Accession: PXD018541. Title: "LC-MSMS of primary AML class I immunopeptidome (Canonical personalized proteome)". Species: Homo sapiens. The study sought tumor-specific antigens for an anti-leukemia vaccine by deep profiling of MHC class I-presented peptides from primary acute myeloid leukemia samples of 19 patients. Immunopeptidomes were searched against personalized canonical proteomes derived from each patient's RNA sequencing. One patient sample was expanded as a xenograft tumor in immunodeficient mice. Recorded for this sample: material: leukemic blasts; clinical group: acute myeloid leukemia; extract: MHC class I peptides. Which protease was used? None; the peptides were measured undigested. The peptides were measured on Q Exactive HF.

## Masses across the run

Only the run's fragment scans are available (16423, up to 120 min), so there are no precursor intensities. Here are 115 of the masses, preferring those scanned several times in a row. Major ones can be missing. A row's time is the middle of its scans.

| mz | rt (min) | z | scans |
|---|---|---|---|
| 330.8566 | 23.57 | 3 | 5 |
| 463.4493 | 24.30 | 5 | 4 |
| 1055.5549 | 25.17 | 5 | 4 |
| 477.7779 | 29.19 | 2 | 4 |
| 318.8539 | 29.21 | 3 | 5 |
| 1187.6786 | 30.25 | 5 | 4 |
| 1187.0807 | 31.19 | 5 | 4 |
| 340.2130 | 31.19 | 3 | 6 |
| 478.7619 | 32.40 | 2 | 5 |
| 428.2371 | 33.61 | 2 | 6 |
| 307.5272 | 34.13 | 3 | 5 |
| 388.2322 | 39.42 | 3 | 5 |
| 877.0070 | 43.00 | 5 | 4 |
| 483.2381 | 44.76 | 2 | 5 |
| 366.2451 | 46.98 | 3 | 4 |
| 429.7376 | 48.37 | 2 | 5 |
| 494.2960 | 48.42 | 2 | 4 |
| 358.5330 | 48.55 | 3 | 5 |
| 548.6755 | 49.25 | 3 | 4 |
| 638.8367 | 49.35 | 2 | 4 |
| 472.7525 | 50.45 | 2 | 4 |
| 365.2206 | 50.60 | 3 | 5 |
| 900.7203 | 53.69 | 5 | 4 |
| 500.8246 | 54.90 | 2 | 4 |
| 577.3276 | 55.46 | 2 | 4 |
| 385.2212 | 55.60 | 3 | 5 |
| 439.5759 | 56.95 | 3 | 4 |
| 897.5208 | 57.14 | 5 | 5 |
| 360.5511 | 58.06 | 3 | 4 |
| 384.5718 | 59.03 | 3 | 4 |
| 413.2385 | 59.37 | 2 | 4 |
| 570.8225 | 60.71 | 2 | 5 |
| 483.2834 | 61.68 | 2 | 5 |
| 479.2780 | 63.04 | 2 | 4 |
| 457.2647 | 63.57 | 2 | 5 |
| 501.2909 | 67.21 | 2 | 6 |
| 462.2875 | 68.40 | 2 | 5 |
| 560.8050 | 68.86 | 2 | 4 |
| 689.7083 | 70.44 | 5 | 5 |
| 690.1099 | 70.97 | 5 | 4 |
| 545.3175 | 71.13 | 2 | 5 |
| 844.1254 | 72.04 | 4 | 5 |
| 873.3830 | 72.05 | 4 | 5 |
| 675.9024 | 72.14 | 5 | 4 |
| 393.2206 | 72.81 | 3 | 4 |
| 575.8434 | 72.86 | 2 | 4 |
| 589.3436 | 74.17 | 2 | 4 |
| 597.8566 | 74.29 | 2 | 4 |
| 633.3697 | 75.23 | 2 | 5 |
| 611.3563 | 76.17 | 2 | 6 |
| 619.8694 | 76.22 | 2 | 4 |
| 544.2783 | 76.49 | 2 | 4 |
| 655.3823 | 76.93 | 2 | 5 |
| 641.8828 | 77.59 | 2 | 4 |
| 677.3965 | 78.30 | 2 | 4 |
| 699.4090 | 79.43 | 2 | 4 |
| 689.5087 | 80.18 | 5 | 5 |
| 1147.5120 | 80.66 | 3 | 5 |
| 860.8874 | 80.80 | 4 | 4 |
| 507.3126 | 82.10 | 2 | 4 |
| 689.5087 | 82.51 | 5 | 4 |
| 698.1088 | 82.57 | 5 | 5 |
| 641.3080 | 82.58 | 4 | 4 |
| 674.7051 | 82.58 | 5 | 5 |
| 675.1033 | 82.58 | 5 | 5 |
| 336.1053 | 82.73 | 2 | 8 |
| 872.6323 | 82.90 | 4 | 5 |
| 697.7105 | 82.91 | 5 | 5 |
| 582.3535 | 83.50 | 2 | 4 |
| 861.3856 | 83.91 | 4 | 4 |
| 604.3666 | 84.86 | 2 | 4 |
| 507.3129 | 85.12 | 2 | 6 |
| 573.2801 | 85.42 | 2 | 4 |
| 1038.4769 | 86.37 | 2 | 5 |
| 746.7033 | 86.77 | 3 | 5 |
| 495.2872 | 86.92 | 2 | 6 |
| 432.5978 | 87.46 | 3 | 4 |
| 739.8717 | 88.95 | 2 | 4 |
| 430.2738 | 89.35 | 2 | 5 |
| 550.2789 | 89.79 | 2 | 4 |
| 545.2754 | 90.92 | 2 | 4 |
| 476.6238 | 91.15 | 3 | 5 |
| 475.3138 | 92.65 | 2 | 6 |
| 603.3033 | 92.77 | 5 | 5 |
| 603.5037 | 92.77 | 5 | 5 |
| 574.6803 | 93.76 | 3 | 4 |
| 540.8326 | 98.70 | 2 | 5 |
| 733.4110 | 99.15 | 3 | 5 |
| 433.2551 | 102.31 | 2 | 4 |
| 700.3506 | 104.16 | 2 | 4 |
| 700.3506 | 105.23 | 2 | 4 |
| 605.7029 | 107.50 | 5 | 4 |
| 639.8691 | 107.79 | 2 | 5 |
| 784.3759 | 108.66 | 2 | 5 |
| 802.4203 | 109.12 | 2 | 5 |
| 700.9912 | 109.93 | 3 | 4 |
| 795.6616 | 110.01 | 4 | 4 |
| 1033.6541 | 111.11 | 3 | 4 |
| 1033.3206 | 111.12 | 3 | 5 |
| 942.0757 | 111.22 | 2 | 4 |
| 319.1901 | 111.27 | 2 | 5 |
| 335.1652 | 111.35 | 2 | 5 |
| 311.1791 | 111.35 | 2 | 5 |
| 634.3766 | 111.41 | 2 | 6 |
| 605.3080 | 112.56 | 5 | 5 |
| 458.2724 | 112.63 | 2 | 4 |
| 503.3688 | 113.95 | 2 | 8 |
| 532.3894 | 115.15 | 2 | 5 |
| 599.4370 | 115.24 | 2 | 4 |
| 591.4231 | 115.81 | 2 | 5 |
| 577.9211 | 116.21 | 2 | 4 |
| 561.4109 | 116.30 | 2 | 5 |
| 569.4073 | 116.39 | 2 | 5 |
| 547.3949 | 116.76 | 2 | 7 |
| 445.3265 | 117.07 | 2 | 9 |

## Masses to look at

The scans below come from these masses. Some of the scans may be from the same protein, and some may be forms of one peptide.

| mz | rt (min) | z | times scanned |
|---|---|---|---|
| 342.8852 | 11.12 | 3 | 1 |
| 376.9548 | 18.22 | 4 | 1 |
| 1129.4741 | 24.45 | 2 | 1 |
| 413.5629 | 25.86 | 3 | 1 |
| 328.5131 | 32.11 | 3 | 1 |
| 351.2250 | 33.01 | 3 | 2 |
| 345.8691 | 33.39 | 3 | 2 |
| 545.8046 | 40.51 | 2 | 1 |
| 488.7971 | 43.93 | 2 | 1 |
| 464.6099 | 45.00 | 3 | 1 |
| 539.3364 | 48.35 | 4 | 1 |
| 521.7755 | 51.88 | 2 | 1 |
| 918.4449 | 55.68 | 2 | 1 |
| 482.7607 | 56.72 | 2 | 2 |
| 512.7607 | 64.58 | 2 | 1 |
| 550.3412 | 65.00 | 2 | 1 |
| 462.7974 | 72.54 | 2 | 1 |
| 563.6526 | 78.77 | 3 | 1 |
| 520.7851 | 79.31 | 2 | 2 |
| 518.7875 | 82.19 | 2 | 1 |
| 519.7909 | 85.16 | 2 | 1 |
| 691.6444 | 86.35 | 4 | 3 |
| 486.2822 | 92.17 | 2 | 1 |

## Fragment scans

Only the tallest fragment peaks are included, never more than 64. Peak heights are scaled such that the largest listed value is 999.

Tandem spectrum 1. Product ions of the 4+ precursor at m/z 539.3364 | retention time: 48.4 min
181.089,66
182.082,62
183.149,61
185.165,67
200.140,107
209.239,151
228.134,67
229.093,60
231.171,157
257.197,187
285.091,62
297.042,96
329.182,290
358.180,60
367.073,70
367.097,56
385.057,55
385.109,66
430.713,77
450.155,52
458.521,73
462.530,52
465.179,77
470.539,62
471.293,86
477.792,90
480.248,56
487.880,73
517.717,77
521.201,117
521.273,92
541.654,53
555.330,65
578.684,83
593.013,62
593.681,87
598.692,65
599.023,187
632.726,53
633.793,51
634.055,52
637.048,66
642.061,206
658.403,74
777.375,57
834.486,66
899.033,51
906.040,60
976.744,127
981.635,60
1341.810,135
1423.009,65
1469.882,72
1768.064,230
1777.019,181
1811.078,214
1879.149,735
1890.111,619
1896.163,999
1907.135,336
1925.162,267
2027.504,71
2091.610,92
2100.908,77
Proposed peptide: KKKWSKGKVRDKLNNLVL, 0.90
Protein: Small ribosomal subunit protein eS25 (RPS25, P62851)
Peak identities: 231.171: y2 | 257.197: b2 | 477.792: b8-NH3^2+ | 642.061: b16^3+ | 658.403: b5 | 906.040: b15^2+ | 1341.810: b11 | 1811.078: b15 | 1907.135: b16-NH3

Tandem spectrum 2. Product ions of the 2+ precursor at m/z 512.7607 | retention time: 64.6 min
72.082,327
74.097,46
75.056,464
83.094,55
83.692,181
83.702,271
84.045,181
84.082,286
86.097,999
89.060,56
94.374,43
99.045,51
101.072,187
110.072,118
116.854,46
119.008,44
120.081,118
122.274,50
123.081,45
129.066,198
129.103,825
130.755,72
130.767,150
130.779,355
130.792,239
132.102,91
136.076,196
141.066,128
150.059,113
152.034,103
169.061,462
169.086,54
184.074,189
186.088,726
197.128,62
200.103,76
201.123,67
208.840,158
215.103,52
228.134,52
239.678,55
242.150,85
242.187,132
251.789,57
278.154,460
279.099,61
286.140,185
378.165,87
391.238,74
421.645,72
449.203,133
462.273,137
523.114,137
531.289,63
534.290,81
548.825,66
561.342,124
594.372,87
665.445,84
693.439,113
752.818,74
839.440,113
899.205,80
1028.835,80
Proposed peptide: GQYDVAIKM, 0.99
Protein: Tyrosine-protein kinase BTK (BTK, Q06187)
Peak identities: 72.082: immonium V | 84.045: immonium Q-NH3 | 84.082: immonium K-NH3 | 86.097: immonium L/I | 101.072: immonium Q | 136.076: immonium Y | 150.059: y1 | 169.061: b2-NH3 | 186.088: b2 | 278.154: y2 | 286.140: int(DVA) | 378.165: int(YDV) | 391.238: y3 | 449.203: int(YDVA) | 462.273: y4 | 561.342: y5 | 839.440: y7

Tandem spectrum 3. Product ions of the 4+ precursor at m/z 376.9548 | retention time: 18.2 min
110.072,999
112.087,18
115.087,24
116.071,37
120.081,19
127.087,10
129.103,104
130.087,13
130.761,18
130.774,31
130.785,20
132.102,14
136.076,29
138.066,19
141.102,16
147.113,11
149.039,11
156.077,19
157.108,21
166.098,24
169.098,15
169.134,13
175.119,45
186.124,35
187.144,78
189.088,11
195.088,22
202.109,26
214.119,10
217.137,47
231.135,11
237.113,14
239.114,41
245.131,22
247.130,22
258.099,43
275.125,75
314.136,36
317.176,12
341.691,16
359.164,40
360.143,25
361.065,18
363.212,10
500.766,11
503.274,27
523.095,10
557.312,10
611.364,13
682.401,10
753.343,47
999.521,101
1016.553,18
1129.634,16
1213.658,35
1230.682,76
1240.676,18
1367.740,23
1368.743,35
Proposed peptide: HHTIGGSRRAAWR, 0.99
Protein: Large ribosomal subunit protein eL15 (RPL15, P61313)
Peak identities: 110.072: immonium H | 112.087: immonium R-NH3 | 138.066: b2^2+ | 157.108: y1-H2O | 175.119: y1 | 239.114: int(HT) | 245.131: b4^2+ | 247.130: a2 | 275.125: b2 | 503.274: y4 | 999.521: y9-NH3 | 1016.553: y9 | 1129.634: y10 | 1213.658: y11-NH3 | 1230.682: y11 | 1367.740: y12 | 1368.743: y12 M+1

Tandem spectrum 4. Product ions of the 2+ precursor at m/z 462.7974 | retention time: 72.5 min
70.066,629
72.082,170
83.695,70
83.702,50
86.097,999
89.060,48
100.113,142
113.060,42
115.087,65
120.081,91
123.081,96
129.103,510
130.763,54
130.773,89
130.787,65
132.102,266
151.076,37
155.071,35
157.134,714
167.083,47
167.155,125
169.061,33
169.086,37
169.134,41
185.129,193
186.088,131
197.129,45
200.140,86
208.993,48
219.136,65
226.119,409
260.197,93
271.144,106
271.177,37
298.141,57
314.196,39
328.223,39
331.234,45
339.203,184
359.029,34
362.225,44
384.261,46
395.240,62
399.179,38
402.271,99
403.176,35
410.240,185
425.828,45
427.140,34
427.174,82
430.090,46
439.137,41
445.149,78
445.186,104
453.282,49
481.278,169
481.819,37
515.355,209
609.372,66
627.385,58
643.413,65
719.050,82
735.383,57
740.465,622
Proposed peptide: ALPQIAAKI, 0.99
Protein: Flotillin-2 (FLOT2, Q14254)
Peak identities: 70.066: immonium P | 86.097: immonium L/I | 132.102: y1 | 157.134: a2 | 185.129: b2 | 200.140: int(AK) | 226.119: int(PQ) | 260.197: y2 | 271.177: int(AAK) | 331.234: y3 | 339.203: int(LPQ) | 362.225: y7-NH3^2+ | 384.261: y4-H2O | 402.271: y4 | 410.240: b4 | 481.278: int(PQIAA) | 515.355: y5 | 609.372: int(PQIAAK) | 643.413: y6 | 740.465: y7

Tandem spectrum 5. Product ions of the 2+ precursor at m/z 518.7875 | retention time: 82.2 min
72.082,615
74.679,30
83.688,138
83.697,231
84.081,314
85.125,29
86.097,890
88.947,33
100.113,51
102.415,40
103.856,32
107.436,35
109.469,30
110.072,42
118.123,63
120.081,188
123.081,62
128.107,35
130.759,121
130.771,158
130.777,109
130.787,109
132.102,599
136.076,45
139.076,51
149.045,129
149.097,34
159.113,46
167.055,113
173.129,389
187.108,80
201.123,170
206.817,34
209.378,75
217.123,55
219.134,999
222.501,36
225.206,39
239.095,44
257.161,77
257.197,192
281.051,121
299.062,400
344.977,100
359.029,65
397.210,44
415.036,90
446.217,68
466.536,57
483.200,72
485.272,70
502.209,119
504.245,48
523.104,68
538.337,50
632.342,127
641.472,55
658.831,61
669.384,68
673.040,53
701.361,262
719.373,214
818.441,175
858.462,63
Proposed peptide: KQLDFSVSI, 0.99
Protein: Pericentriolar material 1 protein (PCM1, Q15154)
Peak identities: 72.082: immonium V | 84.081: immonium K-NH3 | 86.097: immonium L/I | 120.081: immonium F | 132.102: y1 | 159.113: int(SV-CO) | 187.108: int(SV) | 201.123: y2-H2O | 219.134: y2 | 257.161: b2 | 485.272: b4 | 504.245: int(QLDF) | 632.342: b5 | 701.361: b6-H2O | 719.373: b6 | 818.441: b7

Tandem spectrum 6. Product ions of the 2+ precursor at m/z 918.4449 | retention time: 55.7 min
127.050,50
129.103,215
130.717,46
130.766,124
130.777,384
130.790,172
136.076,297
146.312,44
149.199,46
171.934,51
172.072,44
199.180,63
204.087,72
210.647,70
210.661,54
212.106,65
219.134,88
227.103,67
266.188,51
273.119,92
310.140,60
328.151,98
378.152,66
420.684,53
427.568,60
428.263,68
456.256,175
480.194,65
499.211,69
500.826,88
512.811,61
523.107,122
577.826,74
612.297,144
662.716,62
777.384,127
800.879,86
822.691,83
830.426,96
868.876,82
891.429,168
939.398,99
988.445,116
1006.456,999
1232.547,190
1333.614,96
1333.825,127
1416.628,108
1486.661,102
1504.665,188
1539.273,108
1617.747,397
Proposed peptide: ERAVTGYNDPETGNIIS, 0.99
Protein: Desmoplakin (DSP, P15924)
Peak identities: 136.076: immonium Y | 172.072: int(GN) | 219.134: y2 | 227.103: int(PE) | 273.119: int(TGN) | 310.140: int(PET-H2O) | 328.151: int(PET) | 428.263: a4 | 456.256: b4 | 499.211: int(PETGN) | 612.297: int(PETGNI) | 777.384: b7 | 830.426: y8 | 891.429: b8 | 988.445: b9-H2O | 1006.456: b9 | 1232.547: b11 | 1333.614: b12 | 1486.661: b14-H2O | 1504.665: b14 | 1617.747: b15

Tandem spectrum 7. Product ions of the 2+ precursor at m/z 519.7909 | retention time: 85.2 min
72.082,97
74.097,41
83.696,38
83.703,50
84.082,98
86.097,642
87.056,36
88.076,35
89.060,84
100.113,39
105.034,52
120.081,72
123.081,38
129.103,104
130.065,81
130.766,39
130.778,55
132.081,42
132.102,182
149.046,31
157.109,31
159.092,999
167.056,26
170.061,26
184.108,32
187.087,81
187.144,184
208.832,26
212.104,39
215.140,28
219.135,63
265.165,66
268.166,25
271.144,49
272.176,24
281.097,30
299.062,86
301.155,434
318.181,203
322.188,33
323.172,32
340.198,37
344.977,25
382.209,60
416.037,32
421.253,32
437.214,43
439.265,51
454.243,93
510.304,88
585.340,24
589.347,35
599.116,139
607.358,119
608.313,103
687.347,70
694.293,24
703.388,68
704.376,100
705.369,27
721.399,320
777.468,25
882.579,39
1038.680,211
Proposed peptide: NPKNPGLWL, 0.99
Protein: Pre-mRNA-processing factor 6 (PRPF6, O94906)
Peak identities: 84.082: immonium K-NH3 | 86.097: immonium L/I | 87.056: a1 | 132.102: y1 | 159.092: immonium W | 184.108: a2 | 212.104: b2 | 268.166: int(PGL) | 318.181: y2 | 322.188: b3-H2O | 323.172: b3-NH3 | 340.198: b3 | 382.209: int(NPGL) | 437.214: b4-NH3 | 454.243: b4 | 585.340: y5 | 607.358: int(PKNPGL) | 608.313: b6 | 703.388: b7-H2O | 704.376: b7-NH3 | 721.399: b7

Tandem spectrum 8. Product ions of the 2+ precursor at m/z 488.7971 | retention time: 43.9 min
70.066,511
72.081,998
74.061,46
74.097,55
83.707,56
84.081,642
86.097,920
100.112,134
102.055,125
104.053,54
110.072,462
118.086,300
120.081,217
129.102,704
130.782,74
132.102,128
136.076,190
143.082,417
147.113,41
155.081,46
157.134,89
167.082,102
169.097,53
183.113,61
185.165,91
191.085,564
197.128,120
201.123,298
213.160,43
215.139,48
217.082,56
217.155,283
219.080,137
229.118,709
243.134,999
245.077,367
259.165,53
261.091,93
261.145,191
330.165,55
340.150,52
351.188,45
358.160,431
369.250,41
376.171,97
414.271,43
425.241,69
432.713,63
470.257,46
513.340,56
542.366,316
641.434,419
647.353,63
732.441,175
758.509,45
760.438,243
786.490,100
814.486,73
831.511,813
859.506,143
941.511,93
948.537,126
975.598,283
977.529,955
Proposed peptide: SMKKTALVV, 0.98
Protein: Nuclear pore membrane glycoprotein 210 (NUP210, Q8TEM1)
Peak identities: 72.081: immonium V | 74.061: immonium T | 84.081: immonium K-NH3 | 86.097: immonium L/I | 104.053: immonium M | 118.086: y1 | 191.085: a2 | 217.155: y2 | 219.080: b2 | 414.271: int(KTAL) | 647.353: b6 | 732.441: a7 | 758.509: y7 | 760.438: b7 | 831.511: a8 | 859.506: b8

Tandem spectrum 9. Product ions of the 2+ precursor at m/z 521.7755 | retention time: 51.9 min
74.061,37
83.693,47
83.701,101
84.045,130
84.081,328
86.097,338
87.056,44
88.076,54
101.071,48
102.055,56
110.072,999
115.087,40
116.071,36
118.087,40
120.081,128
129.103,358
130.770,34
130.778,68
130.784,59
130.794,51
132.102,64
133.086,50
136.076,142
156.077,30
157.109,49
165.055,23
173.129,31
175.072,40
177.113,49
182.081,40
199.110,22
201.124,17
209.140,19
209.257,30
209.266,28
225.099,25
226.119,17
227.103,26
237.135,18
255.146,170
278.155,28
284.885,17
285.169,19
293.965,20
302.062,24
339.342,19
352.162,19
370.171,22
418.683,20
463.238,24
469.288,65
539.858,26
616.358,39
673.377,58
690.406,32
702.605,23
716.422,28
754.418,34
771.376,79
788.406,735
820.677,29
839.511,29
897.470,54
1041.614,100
Proposed peptide: RQALFGDHV, 0.99
Protein: Monoacylglycerol lipase ABHD2 (ABHD2, P08910)
Peak identities: 84.045: immonium Q-NH3 | 86.097: immonium L/I | 101.071: immonium Q | 110.072: immonium H | 118.087: y1 | 120.081: immonium F | 237.135: y2-H2O | 255.146: y2 | 285.169: b2 | 352.162: y3-H2O | 370.171: y3 | 463.238: b8^2+ | 469.288: b4 | 616.358: b5 | 673.377: b6 | 771.376: b7-NH3 | 788.406: b7

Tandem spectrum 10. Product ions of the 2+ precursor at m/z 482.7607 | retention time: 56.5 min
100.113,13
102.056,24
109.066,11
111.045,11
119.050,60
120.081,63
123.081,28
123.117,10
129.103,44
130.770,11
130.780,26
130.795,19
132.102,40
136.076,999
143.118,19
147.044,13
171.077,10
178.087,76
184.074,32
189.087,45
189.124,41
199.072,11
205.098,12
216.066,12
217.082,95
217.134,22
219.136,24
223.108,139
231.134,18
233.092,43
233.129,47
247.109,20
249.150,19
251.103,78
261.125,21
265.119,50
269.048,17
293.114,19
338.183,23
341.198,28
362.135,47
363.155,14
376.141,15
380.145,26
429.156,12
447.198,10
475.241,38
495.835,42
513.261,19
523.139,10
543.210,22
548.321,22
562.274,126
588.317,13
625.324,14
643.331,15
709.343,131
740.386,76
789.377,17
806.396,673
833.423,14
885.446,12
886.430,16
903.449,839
Proposed peptide: KQMSISTGL, 0.90
Protein: Condensin complex subunit 3 (NCAPG, Q9BPX3)
Peak identities: 132.102: y1 | 189.124: y2 | 338.183: b6^2+ | 475.241: b4 | 588.317: b5 | 833.423: b8
Likely co-fragmented peptide: YSEYPPFSHRY (3+), giving 251.103: b2 | 380.145: b3 | 543.210: b4 | 562.274: y4 | 709.343: y5 | 806.396: y6 | 903.449: y7

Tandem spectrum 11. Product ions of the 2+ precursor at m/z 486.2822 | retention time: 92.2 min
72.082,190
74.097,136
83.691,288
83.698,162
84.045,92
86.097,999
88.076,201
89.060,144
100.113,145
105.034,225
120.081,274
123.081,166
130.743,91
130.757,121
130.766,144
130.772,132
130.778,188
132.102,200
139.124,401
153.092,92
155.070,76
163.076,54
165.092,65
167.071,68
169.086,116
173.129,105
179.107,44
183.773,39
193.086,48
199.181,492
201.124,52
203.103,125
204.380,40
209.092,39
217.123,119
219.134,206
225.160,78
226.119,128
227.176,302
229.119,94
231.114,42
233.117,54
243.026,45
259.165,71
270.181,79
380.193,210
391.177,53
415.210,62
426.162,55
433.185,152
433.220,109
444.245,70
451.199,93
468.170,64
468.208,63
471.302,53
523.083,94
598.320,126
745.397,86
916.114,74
Proposed peptide: LIFPGPQSI, 0.98
Protein: tRNA-uridine aminocarboxypropyltransferase 1 (DTWD1, Q8N5C7)
Peak identities: 84.045: immonium Q-NH3 | 86.097: immonium L/I | 120.081: immonium F | 132.102: y1 | 199.181: a2 | 201.124: y2-H2O | 219.134: y2 | 227.176: b2 | 380.193: int(PGPQ) | 444.245: y4 | 471.302: b4 | 598.320: y6

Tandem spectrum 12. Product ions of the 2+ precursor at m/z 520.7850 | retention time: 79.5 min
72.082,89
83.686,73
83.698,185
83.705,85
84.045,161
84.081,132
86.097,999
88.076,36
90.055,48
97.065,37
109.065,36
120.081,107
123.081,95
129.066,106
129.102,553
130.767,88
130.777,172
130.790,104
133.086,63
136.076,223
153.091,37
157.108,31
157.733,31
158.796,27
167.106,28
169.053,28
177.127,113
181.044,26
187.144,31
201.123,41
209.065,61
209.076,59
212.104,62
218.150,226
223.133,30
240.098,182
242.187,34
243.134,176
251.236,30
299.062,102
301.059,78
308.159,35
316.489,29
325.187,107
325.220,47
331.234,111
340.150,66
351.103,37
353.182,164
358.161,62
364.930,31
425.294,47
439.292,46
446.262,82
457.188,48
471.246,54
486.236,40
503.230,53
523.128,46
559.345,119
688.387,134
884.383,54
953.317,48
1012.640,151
Proposed peptide: (pyro)-QQIELDLKA, 0.99
Protein: Eukaryotic initiation factor 4A-I (EIF4A1, P60842)
Peak identities: 84.045: a1 | 84.081: immonium K-NH3 | 86.097: immonium L/I | 90.055: y1 | 201.123: y2-NH3 | 212.104: a2 | 218.150: y2 | 240.098: b2 | 325.187: a3 | 331.234: y3 | 340.150: int(ELD-H2O) | 353.182: b3 | 358.161: int(ELD) | 446.262: y4 | 471.246: int(IELD) | 559.345: y5 | 688.387: y6

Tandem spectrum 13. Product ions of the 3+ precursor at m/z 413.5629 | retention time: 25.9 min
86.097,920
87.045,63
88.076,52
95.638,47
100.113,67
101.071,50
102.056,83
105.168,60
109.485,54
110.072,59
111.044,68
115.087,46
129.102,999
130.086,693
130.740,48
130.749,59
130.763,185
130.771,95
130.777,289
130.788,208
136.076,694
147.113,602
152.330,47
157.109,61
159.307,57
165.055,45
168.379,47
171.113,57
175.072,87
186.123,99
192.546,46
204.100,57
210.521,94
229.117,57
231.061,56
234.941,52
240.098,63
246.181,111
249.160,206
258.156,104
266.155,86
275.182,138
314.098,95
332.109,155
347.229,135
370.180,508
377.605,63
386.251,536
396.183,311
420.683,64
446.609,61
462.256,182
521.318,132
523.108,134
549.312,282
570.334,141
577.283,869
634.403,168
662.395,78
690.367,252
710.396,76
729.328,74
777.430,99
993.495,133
Proposed peptide: RTKYIDDTVK, 0.99
Protein: PHD finger protein 3 (PHF3, Q92576)
Peak identities: 86.097: immonium L/I | 129.102: y1-H2O | 130.086: y1-NH3 | 136.076: immonium Y | 147.113: y1 | 229.117: int(ID) | 231.061: int(DD) | 246.181: y2 | 258.156: b2 | 266.155: b4-H2O^2+ | 314.098: int(DDT-H2O) | 332.109: int(DDT) | 347.229: y3 | 386.251: b3 | 462.256: y4 | 521.318: a4 | 549.312: b4 | 577.283: y5 | 634.403: a5 | 662.395: b5 | 690.367: y6 | 777.430: b6 | 993.495: b8

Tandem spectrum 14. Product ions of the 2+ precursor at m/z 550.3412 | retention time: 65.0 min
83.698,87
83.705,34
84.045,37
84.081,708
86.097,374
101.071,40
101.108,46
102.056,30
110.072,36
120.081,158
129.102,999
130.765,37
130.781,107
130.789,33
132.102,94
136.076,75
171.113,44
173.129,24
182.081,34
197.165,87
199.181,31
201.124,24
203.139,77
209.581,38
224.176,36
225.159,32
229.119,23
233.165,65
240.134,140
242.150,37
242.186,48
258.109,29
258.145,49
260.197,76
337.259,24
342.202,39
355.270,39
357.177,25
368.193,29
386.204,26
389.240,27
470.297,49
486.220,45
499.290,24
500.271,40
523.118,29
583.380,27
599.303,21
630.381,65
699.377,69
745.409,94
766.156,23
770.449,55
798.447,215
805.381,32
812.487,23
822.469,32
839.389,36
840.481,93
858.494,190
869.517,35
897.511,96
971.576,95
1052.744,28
Proposed peptide: KLIDIQEKI, 0.99
Protein: Pericentriolar material 1 protein (PCM1, Q15154)
Peak identities: 84.045: immonium E-H2O | 84.081: immonium K-NH3 | 86.097: immonium L/I | 101.071: immonium Q | 101.108: a1 | 102.056: immonium E | 132.102: y1 | 224.176: b2-H2O | 225.159: b2-NH3 | 242.186: b2 | 260.197: y2 | 337.259: b3-H2O | 342.202: int(LID) | 355.270: b3 | 357.177: int(DIQ) | 368.193: int(QEK-H2O) | 386.204: int(QEK) | 389.240: y3 | 470.297: b4 | 486.220: int(DIQE) | 499.290: y4-H2O | 500.271: y4-NH3 | 583.380: b5 | 630.381: y5 | 745.409: y6 | 812.487: a7 | 822.469: b7-H2O | 840.481: b7 | 858.494: y7 | 971.576: y8

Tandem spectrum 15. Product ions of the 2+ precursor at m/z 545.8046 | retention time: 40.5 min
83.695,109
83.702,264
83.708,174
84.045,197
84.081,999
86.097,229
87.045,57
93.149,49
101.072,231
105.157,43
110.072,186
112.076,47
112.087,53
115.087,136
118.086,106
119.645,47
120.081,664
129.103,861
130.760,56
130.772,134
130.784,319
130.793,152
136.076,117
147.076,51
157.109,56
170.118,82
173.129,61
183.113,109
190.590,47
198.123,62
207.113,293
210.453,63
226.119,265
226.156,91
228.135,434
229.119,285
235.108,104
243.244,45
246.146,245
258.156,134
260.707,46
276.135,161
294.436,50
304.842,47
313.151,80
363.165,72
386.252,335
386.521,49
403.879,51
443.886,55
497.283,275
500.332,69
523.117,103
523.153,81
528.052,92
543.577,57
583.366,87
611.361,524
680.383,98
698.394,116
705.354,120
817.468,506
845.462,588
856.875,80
Proposed peptide: RTKPQSFQV, 0.99
Protein: Symplekin (SYMPK, Q92797)
Peak identities: 84.045: immonium Q-NH3 | 84.081: immonium K-NH3 | 101.072: immonium Q | 112.087: immonium R-NH3 | 118.086: y1 | 120.081: immonium F | 228.135: y2-H2O | 229.119: y2-NH3 | 246.146: y2 | 258.156: b2 | 313.151: int(PQS) | 363.165: int(QSF) | 386.252: b3 | 583.366: a5 | 611.361: b5 | 680.383: b6-H2O | 698.394: b6 | 705.354: y6 | 817.468: a7 | 845.462: b7

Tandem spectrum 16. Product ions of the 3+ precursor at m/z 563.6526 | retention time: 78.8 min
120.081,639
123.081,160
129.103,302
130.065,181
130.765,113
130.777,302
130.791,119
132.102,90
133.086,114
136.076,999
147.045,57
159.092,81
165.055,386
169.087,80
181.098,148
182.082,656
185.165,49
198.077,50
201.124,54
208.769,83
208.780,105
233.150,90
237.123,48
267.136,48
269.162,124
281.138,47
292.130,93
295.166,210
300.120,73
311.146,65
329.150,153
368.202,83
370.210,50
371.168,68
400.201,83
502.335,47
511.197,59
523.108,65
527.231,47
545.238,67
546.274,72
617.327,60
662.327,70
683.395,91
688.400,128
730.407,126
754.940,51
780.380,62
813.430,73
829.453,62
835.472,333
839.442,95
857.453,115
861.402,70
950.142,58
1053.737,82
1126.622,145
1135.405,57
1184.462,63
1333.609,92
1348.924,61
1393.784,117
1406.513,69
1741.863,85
Proposed peptide: unassigned

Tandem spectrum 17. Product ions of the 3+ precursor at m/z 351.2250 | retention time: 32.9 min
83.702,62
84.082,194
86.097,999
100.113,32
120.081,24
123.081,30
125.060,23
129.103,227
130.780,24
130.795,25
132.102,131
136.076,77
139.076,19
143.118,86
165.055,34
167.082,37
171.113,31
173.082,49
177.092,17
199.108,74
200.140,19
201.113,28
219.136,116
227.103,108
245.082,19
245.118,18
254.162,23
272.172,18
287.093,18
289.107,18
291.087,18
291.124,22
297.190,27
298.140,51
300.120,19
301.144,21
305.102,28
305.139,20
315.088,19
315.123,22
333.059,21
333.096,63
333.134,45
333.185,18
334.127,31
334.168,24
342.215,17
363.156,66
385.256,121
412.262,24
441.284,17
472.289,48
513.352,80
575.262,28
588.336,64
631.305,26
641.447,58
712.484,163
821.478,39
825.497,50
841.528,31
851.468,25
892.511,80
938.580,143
Proposed peptide: LPEAKKPRL, 0.99
Protein: Integrator complex subunit 11 (INTS11, Q5TA45)
Peak identities: 84.082: immonium K-NH3 | 86.097: immonium L/I | 132.102: y1 | 199.108: int(PE-CO) | 200.140: int(AK) | 227.103: int(PE) | 254.162: int(PR) | 298.140: int(PEA) | 385.256: y3 | 412.262: y7-H2O^2+ | 513.352: y4 | 641.447: y5 | 712.484: y6 | 841.528: y7 | 938.580: y8

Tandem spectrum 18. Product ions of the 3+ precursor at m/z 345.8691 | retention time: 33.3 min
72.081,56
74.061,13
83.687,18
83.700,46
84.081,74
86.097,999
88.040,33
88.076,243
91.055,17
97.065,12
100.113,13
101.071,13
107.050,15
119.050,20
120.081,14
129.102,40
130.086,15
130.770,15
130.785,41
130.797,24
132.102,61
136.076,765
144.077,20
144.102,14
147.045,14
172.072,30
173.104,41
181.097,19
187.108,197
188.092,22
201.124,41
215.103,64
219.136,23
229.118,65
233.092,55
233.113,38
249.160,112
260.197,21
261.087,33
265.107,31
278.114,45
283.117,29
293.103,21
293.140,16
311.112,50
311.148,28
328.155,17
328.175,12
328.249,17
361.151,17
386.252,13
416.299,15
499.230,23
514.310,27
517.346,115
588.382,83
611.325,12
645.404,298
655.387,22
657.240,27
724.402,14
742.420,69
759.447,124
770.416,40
Proposed peptide: LYNGATRKL, 0.99
Protein: DnaJ homolog subfamily A member 1 (DNAJA1, P31689)
Peak identities: 74.061: immonium T | 84.081: immonium K-NH3 | 86.097: immonium L/I | 132.102: y1 | 136.076: immonium Y | 144.077: int(NG-CO) | 172.072: int(NG) | 249.160: a2 | 260.197: y2 | 278.114: int(YN) | 386.252: int(TRK) | 416.299: y3 | 517.346: y4 | 588.382: y5 | 645.404: y6 | 742.420: y7-NH3 | 759.447: y7

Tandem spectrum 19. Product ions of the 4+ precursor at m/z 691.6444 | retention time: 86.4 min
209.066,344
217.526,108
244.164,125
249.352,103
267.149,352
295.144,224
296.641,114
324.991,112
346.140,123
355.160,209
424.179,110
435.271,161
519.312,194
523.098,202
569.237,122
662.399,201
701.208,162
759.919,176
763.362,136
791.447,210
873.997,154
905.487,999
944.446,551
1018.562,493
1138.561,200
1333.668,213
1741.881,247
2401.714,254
Proposed peptide: RPKHPIKHQGLPQEVLNENLLRF, 0.90
Protein: Alpha-S1-casein (CSN1S1, P02662, Bos taurus), a common contaminant
Peak identities: 355.160: int(PQE) | 435.271: y3 | 519.312: b4 | 662.399: y5 | 791.447: y6 | 905.487: y7 | 1018.562: y8

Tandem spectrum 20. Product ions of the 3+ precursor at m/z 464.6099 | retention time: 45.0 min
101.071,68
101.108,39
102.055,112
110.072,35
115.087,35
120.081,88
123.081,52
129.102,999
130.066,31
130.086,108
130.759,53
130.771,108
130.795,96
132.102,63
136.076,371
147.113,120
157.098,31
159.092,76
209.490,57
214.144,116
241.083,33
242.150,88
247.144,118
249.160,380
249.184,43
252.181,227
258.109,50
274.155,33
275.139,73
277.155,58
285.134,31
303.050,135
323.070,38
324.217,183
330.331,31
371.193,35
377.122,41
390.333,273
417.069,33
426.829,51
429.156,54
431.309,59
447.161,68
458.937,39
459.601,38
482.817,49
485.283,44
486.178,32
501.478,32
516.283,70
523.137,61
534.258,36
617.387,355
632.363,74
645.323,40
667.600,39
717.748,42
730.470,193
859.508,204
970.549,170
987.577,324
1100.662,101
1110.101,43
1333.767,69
Proposed peptide: KYIQELWRKK, 0.99
Protein: Large ribosomal subunit protein eL15 (RPL15, P61313)
Peak identities: 101.071: immonium Q | 101.108: a1 | 102.055: immonium E | 129.102: y1-H2O | 130.086: y1-NH3 | 136.076: immonium Y | 147.113: y1 | 159.092: immonium W | 274.155: b2-H2O | 275.139: b2-NH3 | 371.193: int(IQE) | 431.309: y3 | 458.937: p-NH3^3+ | 485.283: y7-H2O^2+ | 516.283: b4-NH3 | 534.258: int(YIQE) | 617.387: y4 | 632.363: y9^2+ | 645.323: b5-NH3 | 730.470: y5 | 859.508: y6 | 970.549: y7-NH3 | 987.577: y7 | 1100.662: y8

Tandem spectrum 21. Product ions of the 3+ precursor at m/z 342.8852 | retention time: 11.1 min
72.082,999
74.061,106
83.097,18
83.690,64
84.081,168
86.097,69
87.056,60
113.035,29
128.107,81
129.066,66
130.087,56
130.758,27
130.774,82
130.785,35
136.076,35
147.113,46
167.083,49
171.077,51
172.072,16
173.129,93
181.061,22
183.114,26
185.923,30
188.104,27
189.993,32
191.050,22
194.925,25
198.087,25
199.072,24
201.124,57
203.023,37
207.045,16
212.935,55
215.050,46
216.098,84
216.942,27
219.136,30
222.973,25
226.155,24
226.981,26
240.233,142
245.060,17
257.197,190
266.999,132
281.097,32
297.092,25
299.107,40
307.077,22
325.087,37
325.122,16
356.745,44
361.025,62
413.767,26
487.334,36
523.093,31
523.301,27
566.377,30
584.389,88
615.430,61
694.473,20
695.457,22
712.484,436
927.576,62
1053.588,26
Proposed peptide: VTNPKRIAK, 0.98
Protein: Alpha-enolase (ENO1, P06733)
Peak identities: 72.082: immonium V | 74.061: y1^2+ | 84.081: immonium K-NH3 | 86.097: immonium L/I | 87.056: immonium N | 130.087: y1-NH3 | 147.113: y1 | 173.129: a2 | 183.114: b2-H2O | 188.104: int(TN-CO) | 198.087: int(TN-H2O) | 201.124: b2 | 216.098: int(TN) | 226.155: int(PK) | 356.745: y6^2+ | 413.767: y7^2+ | 487.334: y4 | 566.377: int(PKRIA) | 615.430: y5 | 695.457: y6-NH3 | 712.484: y6 | 927.576: y8

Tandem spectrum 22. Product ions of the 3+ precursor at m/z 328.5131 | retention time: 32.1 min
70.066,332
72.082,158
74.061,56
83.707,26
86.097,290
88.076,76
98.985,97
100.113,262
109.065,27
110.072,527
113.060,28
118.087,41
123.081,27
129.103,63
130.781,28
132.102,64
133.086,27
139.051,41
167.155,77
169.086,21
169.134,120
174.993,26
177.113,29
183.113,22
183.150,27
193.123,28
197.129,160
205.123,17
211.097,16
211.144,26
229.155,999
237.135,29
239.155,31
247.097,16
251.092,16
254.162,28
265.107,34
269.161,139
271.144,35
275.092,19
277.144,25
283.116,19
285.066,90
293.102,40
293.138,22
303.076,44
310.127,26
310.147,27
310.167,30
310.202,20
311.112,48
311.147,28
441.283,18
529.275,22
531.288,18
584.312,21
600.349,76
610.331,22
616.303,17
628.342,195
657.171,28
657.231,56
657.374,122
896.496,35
Proposed peptide: SPRSSTVHI, 0.95
Protein: Transcription termination factor 2 (TTF2, Q9UNY4)
Peak identities: 70.066: immonium P | 72.082: immonium V | 74.061: immonium T | 86.097: immonium L/I | 110.072: immonium H | 132.102: y1 | 269.161: y2 | 529.275: int(PRSST) | 616.303: b6 | 628.342: int(PRSSTV) | 896.496: y8

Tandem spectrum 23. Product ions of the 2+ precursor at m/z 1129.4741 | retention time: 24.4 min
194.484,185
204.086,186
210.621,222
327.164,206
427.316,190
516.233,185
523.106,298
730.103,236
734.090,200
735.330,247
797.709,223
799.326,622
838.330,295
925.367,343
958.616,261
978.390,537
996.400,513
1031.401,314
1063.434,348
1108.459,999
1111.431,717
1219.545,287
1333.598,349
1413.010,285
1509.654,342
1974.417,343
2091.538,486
Proposed peptide: unidentified

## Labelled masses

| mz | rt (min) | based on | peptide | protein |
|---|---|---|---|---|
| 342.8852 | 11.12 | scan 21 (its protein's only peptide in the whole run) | VTNPKRIAK | ENO1 (rests on one peptide) |
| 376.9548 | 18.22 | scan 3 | HHTIGGSRRAAWR | RPL15 |
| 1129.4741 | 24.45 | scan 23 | unknown | - |
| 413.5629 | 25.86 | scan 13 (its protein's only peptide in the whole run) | RTKYIDDTVK | PHF3 (rests on one peptide) |
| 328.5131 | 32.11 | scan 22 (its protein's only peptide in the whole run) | SPRSSTVHI | TTF2 (rests on one peptide) |
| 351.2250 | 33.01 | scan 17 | LPEAKKPRL | INTS11 |
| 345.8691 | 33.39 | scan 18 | LYNGATRKL | DNAJA1 |
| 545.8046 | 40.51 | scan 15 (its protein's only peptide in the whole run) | RTKPQSFQV | SYMPK (rests on one peptide) |
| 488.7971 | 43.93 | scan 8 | SMKKTALVV | NUP210 |
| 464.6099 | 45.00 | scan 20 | KYIQELWRKK | RPL15 |
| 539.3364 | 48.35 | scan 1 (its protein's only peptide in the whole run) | KKKWSKGKVRDKLNNLVL | RPS25 (rests on one peptide) |
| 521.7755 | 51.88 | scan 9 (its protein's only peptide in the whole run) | RQALFGDHV | ABHD2 (rests on one peptide) |
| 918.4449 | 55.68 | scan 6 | ERAVTGYNDPETGNIIS | DSP |
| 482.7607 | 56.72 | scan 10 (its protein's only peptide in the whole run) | KQMSISTGL | NCAPG (rests on one peptide) |
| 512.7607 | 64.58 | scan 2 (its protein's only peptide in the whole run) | GQYDVAIKM | BTK (rests on one peptide) |
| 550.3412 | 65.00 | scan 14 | KLIDIQEKI | PCM1 |
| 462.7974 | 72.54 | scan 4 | ALPQIAAKI | FLOT2 |
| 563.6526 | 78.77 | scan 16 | unknown | - |
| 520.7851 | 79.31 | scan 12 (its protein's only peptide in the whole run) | (pyro)-QQIELDLKA | EIF4A1 (rests on one peptide) |
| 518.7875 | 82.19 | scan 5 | KQLDFSVSI | PCM1 |
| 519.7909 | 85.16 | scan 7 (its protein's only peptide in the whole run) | NPKNPGLWL | PRPF6 (rests on one peptide) |
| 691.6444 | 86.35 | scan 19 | RPKHPIKHQGLPQEVLNENLLRF | CSN1S1 of Bos taurus, a contaminant |
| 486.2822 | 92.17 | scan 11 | LIFPGPQSI | DTWD1 |

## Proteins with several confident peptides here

- Scans 3 and 20: 2 peptides of Large ribosomal subunit protein eL15 (RPL15, P61313). These scans cover residues 5-14 and 181-193 of its 204 residues.
- Scans 5 and 14: 2 peptides of Pericentriolar material 1 protein (PCM1, Q15154). These scans cover residues 755-763 and 1008-1016 of its 2024 residues.